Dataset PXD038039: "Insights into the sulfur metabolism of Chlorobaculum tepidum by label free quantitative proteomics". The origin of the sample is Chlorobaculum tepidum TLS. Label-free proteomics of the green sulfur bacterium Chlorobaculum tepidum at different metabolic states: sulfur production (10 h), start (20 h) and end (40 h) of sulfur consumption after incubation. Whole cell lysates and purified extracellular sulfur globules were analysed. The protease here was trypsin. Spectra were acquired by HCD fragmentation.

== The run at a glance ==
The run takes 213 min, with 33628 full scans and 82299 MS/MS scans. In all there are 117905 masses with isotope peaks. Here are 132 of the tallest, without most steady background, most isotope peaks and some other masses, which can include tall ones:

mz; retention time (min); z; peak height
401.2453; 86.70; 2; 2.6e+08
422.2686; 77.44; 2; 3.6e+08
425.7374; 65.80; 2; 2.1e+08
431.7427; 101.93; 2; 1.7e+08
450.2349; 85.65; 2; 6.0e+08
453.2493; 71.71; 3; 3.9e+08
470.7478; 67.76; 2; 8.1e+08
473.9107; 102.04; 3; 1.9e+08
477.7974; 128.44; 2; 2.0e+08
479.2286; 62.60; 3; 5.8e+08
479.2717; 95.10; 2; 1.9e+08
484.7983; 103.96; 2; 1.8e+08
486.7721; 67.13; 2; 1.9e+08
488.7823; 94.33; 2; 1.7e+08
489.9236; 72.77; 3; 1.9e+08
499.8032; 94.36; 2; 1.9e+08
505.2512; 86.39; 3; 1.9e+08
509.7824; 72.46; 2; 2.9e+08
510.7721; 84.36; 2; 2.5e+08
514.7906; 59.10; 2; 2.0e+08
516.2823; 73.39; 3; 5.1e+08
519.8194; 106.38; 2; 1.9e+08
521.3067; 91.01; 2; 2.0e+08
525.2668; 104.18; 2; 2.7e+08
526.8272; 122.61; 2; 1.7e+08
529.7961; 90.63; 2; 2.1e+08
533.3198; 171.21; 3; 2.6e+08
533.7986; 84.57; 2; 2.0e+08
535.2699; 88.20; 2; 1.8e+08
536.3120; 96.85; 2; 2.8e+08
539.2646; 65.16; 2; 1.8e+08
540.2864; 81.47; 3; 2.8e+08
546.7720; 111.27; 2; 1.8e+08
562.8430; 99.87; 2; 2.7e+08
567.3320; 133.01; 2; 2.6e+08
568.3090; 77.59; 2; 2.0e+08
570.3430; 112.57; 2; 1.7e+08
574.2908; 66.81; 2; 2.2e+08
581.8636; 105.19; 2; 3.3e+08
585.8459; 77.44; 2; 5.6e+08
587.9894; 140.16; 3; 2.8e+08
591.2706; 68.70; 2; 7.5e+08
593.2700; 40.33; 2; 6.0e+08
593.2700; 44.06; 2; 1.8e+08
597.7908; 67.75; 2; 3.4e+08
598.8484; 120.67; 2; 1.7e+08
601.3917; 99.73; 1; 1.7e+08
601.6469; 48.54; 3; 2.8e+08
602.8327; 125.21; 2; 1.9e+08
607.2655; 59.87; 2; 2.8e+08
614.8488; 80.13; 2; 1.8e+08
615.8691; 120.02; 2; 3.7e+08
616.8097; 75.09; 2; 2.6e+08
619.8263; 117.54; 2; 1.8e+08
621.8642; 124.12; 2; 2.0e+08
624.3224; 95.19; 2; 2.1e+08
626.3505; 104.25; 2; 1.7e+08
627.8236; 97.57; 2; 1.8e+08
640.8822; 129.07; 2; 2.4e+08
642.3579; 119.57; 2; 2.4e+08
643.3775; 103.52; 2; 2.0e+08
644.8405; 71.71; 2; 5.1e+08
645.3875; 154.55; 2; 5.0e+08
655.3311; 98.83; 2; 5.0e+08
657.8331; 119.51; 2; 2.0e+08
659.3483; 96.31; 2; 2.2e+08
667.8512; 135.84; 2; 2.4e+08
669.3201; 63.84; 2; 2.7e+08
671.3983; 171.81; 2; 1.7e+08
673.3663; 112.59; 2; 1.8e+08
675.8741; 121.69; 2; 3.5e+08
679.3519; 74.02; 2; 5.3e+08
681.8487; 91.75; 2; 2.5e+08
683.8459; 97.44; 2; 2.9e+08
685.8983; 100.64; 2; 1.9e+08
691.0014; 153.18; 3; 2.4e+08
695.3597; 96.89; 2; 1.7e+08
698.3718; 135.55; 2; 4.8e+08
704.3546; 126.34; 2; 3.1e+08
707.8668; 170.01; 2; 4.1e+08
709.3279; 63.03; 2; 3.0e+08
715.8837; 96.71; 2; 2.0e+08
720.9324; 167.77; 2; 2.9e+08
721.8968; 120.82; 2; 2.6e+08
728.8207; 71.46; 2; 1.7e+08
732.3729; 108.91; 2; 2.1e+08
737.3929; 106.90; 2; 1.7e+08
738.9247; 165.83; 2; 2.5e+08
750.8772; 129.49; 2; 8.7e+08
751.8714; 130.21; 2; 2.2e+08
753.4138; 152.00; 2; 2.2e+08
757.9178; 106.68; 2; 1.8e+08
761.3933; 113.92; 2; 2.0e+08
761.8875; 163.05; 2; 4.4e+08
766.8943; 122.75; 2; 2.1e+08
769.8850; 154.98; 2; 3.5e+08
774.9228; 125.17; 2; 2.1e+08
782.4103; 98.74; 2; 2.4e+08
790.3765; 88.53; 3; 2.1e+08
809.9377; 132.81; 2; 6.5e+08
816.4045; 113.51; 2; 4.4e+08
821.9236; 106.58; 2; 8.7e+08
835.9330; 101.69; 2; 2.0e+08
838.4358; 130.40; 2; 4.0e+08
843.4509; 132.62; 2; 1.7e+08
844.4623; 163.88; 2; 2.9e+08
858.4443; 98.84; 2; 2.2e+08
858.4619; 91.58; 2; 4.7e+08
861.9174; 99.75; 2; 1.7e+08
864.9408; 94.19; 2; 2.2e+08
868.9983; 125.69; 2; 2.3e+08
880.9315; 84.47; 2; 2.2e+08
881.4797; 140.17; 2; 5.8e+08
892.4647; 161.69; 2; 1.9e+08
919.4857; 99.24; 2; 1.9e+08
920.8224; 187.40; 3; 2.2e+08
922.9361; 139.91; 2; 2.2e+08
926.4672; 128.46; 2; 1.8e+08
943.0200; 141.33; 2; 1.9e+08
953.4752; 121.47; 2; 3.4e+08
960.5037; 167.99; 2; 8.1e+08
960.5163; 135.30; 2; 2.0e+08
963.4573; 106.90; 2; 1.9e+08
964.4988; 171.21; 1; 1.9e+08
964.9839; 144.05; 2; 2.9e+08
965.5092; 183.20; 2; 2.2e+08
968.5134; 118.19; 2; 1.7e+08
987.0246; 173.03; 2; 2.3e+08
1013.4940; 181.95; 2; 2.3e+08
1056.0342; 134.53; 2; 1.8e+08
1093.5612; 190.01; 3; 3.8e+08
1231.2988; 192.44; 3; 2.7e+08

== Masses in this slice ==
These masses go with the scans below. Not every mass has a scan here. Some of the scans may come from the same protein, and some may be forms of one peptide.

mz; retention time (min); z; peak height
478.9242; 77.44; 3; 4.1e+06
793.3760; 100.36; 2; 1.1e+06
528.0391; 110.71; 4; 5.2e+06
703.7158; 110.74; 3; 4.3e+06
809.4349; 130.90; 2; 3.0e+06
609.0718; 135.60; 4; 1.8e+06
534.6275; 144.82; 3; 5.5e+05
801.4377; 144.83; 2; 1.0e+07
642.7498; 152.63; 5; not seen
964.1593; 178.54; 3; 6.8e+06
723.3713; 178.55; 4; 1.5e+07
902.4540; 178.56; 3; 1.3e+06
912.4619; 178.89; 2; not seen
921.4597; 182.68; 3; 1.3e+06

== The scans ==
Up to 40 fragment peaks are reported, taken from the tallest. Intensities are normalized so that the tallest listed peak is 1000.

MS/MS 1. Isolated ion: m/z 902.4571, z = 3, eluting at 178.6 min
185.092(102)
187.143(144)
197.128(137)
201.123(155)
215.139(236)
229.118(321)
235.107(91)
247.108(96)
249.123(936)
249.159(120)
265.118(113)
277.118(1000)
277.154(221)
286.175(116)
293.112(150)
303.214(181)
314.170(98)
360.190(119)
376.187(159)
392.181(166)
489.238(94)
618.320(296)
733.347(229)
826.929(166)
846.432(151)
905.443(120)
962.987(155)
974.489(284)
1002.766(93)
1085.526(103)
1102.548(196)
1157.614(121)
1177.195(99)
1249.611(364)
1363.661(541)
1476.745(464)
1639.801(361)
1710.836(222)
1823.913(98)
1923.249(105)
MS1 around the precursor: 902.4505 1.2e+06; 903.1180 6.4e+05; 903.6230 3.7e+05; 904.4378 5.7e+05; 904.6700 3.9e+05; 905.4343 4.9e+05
Best hit: FEVEYLTLAYLNFQQLDEADRK [0.99]
Source protein: Transcriptional regulator, putative (CT0903, Q8KDZ1)
Peaks accounted for: LT-CO internal (187.143), LT-H2O internal (197.128), EV-CO internal (201.123), LT internal (215.139), EV internal (229.118), AY internal (235.107), a2 (249.123), YL-CO internal (249.159), EY-CO internal (265.118), b2 (277.118), YL internal (277.154), TLA internal (286.175), EY internal (293.112), y2 (303.214), b3 (376.187), VEY internal (392.181), y5 (618.320), y6 (733.347), y7 (846.432), y16(2+) (962.987), y8 (974.489), y9-NH3 (1085.526), y9 (1102.548), y10 (1249.611), y11 (1363.661), y12 (1476.745), y13 (1639.801), y14 (1710.836), y15 (1823.913)

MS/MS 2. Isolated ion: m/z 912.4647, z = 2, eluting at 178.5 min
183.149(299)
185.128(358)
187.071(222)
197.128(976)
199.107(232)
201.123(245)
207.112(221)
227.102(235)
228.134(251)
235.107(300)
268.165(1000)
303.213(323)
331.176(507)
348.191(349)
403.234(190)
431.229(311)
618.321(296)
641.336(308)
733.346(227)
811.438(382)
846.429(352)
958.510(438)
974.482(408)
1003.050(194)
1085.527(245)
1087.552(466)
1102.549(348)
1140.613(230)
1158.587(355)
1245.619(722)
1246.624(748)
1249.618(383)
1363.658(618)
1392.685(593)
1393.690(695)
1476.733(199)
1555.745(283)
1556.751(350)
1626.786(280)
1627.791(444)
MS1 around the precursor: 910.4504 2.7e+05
Against scan 1, the neutral mass is about 881.43 Da lighter. Recurring here: that scan's y5, y6, y7, y8, y9, y10, y11 and y12.
Best hit: LAYLNFQQLDEADRK [0.99]
Source protein: Transcriptional regulator, putative (CT0903, Q8KDZ1)
Peaks accounted for: b2 (185.128), y2 (303.213), b3 (348.191), y5 (618.321), y6 (733.346), y7 (846.429), y8 (974.482), y9-NH3 (1085.527), y9 (1102.549), y10 (1249.618), y11 (1363.658), y12 (1476.733)

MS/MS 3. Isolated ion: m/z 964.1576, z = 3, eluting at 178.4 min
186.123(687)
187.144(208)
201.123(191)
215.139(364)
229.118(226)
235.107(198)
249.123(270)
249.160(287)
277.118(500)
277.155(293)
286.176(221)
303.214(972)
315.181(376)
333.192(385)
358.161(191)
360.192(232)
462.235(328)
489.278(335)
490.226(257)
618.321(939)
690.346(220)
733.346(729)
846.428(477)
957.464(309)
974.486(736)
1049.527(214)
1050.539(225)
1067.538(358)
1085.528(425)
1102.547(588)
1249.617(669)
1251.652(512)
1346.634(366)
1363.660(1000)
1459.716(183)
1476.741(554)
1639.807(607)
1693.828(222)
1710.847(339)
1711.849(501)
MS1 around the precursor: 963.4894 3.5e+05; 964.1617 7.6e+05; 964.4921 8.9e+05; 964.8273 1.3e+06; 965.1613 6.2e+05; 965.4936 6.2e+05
Against scan 1, this peptide measures about 185.10 Da heavier. Shared peaks include that scan's y7, y8, y9, y10, y11, y12, y13 and y14.
Best hit: GKFEVEYLTLAYLNFQQLDEADRK [0.99]
Source protein: Transcriptional regulator, putative (CT0903, Q8KDZ1)
Peaks accounted for: b2 (186.123), LT-CO internal (187.144), EV-CO internal (201.123), LT internal (215.139), EV internal (229.118), AY internal (235.107), FE-CO internal (249.123), YL-CO internal (249.160), FE internal (277.118), YL internal (277.155), TLA internal (286.176), y2 (303.214), b3-H2O (315.181), b3 (333.192), EVE internal (358.161), b4 (462.235), y4 (489.278), y5 (618.321), b6 (690.346), y6 (733.346), y7 (846.428), y8-NH3 (957.464), y8 (974.486), b9-H2O (1049.527), b9-H2O 13C (1050.539), b9 (1067.538), y9-NH3 (1085.528), y9 (1102.547), y10 (1249.617), b11 (1251.652), y11-NH3 (1346.634), y11 (1363.660), y12-NH3 (1459.716), y12 (1476.741), y13 (1639.807), y14-NH3 (1693.828), y14 (1710.847), y14 13C (1711.849)

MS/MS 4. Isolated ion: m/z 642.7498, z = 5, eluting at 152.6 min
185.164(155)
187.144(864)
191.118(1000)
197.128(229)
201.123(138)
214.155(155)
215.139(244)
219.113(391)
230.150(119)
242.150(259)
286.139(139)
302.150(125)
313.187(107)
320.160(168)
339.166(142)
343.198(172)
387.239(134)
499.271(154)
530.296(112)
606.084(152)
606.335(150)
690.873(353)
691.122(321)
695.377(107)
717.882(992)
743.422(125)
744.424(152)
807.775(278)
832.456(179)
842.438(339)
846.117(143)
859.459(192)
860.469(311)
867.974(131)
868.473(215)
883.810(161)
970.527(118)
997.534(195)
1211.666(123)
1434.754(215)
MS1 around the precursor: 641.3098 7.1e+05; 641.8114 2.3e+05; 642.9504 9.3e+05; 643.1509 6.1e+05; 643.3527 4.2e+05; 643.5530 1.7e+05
Best hit: AFTIQIDPSKFNLATKPSGPVHEQLETLK [0.90]
Source protein: Transcriptional regulator, putative (CT0903, Q8KDZ1)
Peaks accounted for: TI-CO internal (187.144), a2 (191.118), PV internal (197.128), IQ-CO internal (214.155), TI internal (215.139), b2 (219.113), TK internal (230.150), IQ internal (242.150), b3-H2O (302.150), PSK internal (313.187), b3 (320.160), PSGP internal (339.166), TIQ internal (343.198), y8(2+) (499.271), y13(2+) (717.882), y22(3+) (807.775), y15(2+) (832.456), y23(3+) (846.117), y16-NH3(2+) (859.459), y7 (860.469), y16(2+) (867.974), y16(2+) 13C (868.473), y24(3+) (883.810), y8 (997.534), y13 (1434.754)

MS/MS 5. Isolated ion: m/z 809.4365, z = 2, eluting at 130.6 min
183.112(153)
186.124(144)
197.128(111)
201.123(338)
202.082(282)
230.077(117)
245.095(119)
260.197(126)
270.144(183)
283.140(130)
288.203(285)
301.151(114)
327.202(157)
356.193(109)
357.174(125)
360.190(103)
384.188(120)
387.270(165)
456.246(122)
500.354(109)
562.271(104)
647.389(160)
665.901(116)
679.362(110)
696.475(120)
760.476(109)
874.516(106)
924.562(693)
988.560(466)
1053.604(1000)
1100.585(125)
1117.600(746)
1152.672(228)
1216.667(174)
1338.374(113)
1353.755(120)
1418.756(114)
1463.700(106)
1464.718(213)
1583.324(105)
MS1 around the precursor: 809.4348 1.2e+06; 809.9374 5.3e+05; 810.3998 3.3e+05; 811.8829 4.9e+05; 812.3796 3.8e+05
Best hit: LSSNVENNLM[Oxidation]LVIR [0.99]
Source protein: Transcriptional regulator, putative (CT0903, Q8KDZ1)
Peaks accounted for: b2-H2O (183.112), b2 (201.123), b3-H2O (270.144), SNV-H2O internal (283.140), y2 (288.203), SNV internal (301.151), b4-H2O (384.188), y3 (387.270), y4 (500.354), y5 (647.389), y6-CH4SO (696.475), y6 (760.476), y7 (874.516), y8-CH4SO (924.562), y8 (988.560), y9-CH4SO (1053.604), y9 (1117.600), y10-CH4SO (1152.672), y10 (1216.667)

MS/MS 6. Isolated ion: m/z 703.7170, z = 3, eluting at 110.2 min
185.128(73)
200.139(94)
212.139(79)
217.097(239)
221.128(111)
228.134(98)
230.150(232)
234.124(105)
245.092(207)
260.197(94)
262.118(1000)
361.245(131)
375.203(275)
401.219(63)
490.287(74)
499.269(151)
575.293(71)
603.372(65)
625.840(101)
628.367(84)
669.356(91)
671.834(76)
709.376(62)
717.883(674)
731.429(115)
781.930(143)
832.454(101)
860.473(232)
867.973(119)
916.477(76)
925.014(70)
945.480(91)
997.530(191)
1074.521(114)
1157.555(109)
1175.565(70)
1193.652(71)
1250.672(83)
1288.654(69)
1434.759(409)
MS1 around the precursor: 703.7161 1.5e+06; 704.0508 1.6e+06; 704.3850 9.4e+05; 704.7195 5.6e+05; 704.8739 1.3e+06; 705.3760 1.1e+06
Against scan 4, this peptide measures about 1100.58 Da lighter. Shared peaks include scan 4's y7, y8, y8(2+), y13, y13(2+), y15(2+) and y16(2+).
Best hit: FNLATKPSGPVHEQLETLK [0.99]
Source protein: Transcriptional regulator, putative (CT0903, Q8KDZ1)
Peaks accounted for: LA internal (185.128), NL-CO internal (200.139), TK-H2O internal (212.139), NL internal (228.134), TK internal (230.150), a2 (234.124), b2-NH3 (245.092), y2 (260.197), b2 (262.118), y3 (361.245), b3 (375.203), y4 (490.287), y8(2+) (499.269), PSGPVH internal (575.293), y5 (603.372), y11(2+) (625.840), y12(2+) (669.356), y13-NH3(2+) (709.376), y13(2+) (717.883), y6 (731.429), y14(2+) (781.930), y15(2+) (832.454), y7 (860.473), y16(2+) (867.973), y8 (997.530), y10 (1193.652), y11 (1250.672), y13 (1434.759)

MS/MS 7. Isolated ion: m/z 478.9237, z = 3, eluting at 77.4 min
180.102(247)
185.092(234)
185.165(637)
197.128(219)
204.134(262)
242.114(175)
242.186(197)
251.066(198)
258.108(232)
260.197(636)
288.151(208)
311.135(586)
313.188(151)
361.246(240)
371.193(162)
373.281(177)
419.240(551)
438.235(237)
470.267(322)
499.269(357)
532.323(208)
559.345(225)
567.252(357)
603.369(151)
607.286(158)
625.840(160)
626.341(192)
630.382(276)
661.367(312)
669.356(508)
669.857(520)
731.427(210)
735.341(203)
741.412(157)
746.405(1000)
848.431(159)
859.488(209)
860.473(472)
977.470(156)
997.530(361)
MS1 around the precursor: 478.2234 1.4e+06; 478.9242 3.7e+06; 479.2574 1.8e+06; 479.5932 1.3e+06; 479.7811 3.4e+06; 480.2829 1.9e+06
Relative to scan 6, the neutral mass is about 674.38 Da lighter. Shared peaks include scan 6's y3, y5, y6, y7, y8, y8(2+), y11(2+) and y12(2+).
Best hit: PSGPVHEQLETLK [0.99]
Source protein: Transcriptional regulator, putative (CT0903, Q8KDZ1)
Peaks accounted for: b2 (185.092), b3 (242.114), y2-H2O (242.186), y2 (260.197), b6(2+) (288.151), y3 (361.246), EQL internal (371.193), b5 (438.235), y8(2+) (499.269), y5 (603.369), y11(2+) (625.840), y11(2+) 13C (626.341), y12(2+) (669.356), y12(2+) 13C (669.857), y6 (731.427), y7 (860.473), y8 (997.530)

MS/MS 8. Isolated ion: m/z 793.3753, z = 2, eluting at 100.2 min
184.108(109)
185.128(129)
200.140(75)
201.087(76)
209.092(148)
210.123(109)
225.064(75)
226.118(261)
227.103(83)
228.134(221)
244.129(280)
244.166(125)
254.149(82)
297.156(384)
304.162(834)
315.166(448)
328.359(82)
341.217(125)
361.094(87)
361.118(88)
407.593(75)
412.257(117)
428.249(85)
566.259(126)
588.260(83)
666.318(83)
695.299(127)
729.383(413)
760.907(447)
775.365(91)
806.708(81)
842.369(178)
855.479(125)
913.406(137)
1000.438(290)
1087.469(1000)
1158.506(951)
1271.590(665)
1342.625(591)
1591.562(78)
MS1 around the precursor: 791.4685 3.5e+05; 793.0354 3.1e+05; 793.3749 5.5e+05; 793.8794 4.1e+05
Best hit: DKALASSAFEFDER [0.99]
Source protein: Transcriptional regulator, putative (CT0903, Q8KDZ1)
Peaks accounted for: AL internal (185.128), KA internal (200.140), b2-H2O (226.118), b2-NH3 (227.103), b2 (244.129), b3-H2O (297.156), y2 (304.162), b3 (315.166), b4 (428.249), y4 (566.259), y5 (695.299), y6 (842.369), y7 (913.406), y8 (1000.438), y9 (1087.469), y10 (1158.506), y11 (1271.590), y12 (1342.625)

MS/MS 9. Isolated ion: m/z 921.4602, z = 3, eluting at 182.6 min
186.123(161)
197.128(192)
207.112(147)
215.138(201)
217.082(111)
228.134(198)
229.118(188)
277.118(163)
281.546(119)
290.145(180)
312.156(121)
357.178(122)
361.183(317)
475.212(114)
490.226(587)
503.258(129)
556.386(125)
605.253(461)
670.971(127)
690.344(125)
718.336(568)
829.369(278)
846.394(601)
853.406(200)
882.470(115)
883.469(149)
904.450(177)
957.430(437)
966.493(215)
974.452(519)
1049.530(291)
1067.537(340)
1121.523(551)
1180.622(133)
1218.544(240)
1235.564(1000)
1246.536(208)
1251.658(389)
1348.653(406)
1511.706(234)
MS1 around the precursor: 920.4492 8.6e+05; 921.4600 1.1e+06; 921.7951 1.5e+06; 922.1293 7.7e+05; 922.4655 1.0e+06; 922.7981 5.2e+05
Relative to scan 3, the neutral mass is about 128.09 Da lighter. Recurring here: scan 3's b2, b6, b9 and b11. Moved by the same mass: scan 3's y4 to 361.183 (y3 here), y5 to 490.226 (y4 here), y6 to 605.253 (y5 here), y7 to 718.336 (y6 here), y8 to 846.394 (y7 here).
Best hit: GKFEVEYLTLAYLNFQQLDEADR [0.99]
Source protein: Transcriptional regulator, putative (CT0903, Q8KDZ1)
Peaks accounted for: b2 (186.123), LT-H2O internal (197.128), LT internal (215.138), LN internal (228.134), EV internal (229.118), FE internal (277.118), y2 (290.145), QLD internal (357.178), y3 (361.183), y4 (490.226), LNFQ internal (503.258), y5 (605.253), b6 (690.344), y6 (718.336), y7-NH3 (829.369), y7 (846.394), b7 (853.406), y8-NH3 (957.430), b8 (966.493), y8 (974.452), b9-H2O (1049.530), b9 (1067.537), y9 (1121.523), b10 (1180.622), y10-NH3 (1218.544), y10 (1235.564), b11 (1251.658), y11 (1348.653), y12 (1511.706)

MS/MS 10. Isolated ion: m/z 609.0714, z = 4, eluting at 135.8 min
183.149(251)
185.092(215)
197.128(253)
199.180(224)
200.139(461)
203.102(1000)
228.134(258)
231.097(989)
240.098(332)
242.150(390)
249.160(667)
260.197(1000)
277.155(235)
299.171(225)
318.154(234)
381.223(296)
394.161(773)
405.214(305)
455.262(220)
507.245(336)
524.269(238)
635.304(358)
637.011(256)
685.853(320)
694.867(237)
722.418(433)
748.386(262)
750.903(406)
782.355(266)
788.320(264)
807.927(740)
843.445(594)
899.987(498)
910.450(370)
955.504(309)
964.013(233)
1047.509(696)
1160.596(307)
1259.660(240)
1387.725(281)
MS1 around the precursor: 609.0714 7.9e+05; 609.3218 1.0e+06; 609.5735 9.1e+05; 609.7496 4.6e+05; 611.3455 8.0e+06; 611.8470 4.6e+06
Best hit: TEYIQLANIQVLHKDEYDLK [0.99]
Source protein: Transcriptional regulator, putative (CT0903, Q8KDZ1)
Peaks accounted for: NI-CO internal (200.139), a2 (203.102), NI internal (228.134), b2 (231.097), IQ internal (242.150), YI-CO internal (249.160), y2 (260.197), YI internal (277.155), LAN internal (299.171), b3 (394.161), YIQ internal (405.214), NIQV internal (455.262), b4 (507.245), b5 (635.304), y11-NH3(2+) (685.853), b6 (748.386), y12(2+) (750.903), y6 (782.355), y13(2+) (807.927), y14(2+) (843.445), y15(2+) (899.987), y7 (910.450), y16-NH3(2+) (955.504), y16(2+) (964.013), y8 (1047.509), y9 (1160.596), y10 (1259.660), y11 (1387.725)

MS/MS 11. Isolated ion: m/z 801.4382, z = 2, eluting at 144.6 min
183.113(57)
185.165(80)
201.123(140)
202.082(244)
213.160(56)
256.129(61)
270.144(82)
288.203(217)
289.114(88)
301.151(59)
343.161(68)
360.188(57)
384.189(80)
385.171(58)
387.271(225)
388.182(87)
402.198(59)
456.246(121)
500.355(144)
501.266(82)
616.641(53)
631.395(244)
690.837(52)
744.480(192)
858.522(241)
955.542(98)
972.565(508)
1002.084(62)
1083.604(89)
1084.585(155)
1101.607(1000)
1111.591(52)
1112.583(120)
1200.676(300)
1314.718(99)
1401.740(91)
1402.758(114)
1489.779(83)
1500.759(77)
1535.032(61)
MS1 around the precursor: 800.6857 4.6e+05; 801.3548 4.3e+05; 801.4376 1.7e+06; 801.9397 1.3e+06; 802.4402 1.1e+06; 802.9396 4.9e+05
Compared with scan 5, the neutral mass is about 16.00 Da lighter. The peaks in common include scan 5's b2, y2, y3 and y4. Moved by the same mass: that scan's y5 to 631.395, y6 to 744.480, y7 to 858.522, y8 to 972.565, y9 to 1101.607.
Best hit: LSSNVENNLMLVIR [0.99]
Source protein: Transcriptional regulator, putative (CT0903, Q8KDZ1)
Peaks accounted for: b2-H2O (183.113), LV-CO internal (185.165), b2 (201.123), SN internal (202.082), LV internal (213.160), b3-H2O (270.144), y2 (288.203), SSN internal (289.114), SNV internal (301.151), NVE internal (343.161), b4-H2O (384.189), b4-NH3 (385.171), y3 (387.271), SSNV internal (388.182), b4 (402.198), y4 (500.355), b5 (501.266), y5 (631.395), y6 (744.480), y7 (858.522), y8-NH3 (955.542), y8 (972.565), y9-H2O (1083.604), y9-NH3 (1084.585), y9 (1101.607), y10 (1200.676), y11 (1314.718), y12 (1401.740)

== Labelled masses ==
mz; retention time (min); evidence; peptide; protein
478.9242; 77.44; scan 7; PSGPVHEQLETLK; Transcriptional regulator, putative (Q8KDZ1)
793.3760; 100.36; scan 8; DKALASSAFEFDER; Transcriptional regulator, putative (Q8KDZ1)
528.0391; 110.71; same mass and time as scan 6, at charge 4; FNLATKPSGPVHEQLETLK; Transcriptional regulator, putative (Q8KDZ1)
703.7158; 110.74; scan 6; FNLATKPSGPVHEQLETLK; Transcriptional regulator, putative (Q8KDZ1)
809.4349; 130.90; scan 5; LSSNVENNLM[Oxidation]LVIR; Transcriptional regulator, putative (Q8KDZ1)
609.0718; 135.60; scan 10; TEYIQLANIQVLHKDEYDLK; Transcriptional regulator, putative (Q8KDZ1)
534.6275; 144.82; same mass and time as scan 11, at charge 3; LSSNVENNLMLVIR; Transcriptional regulator, putative (Q8KDZ1)
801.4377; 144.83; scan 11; LSSNVENNLMLVIR; Transcriptional regulator, putative (Q8KDZ1)
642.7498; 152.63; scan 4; AFTIQIDPSKFNLATKPSGPVHEQLETLK; Transcriptional regulator, putative (Q8KDZ1)
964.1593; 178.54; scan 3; GKFEVEYLTLAYLNFQQLDEADRK; Transcriptional regulator, putative (Q8KDZ1)
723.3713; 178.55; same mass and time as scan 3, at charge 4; GKFEVEYLTLAYLNFQQLDEADRK; Transcriptional regulator, putative (Q8KDZ1)
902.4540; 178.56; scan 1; FEVEYLTLAYLNFQQLDEADRK; Transcriptional regulator, putative (Q8KDZ1)
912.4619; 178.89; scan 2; LAYLNFQQLDEADRK; Transcriptional regulator, putative (Q8KDZ1)
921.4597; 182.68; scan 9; GKFEVEYLTLAYLNFQQLDEADR; Transcriptional regulator, putative (Q8KDZ1)

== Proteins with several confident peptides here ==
- Scans 1, 2, 3, 4, 5, 6, 7, 8, 9, 10 and 11: 10 peptides of Transcriptional regulator, putative (CT0903, Q8KDZ1). These scans cover residues 20-48, 54-67, 73-86, 91-114 and 140-159 of its 242 residues.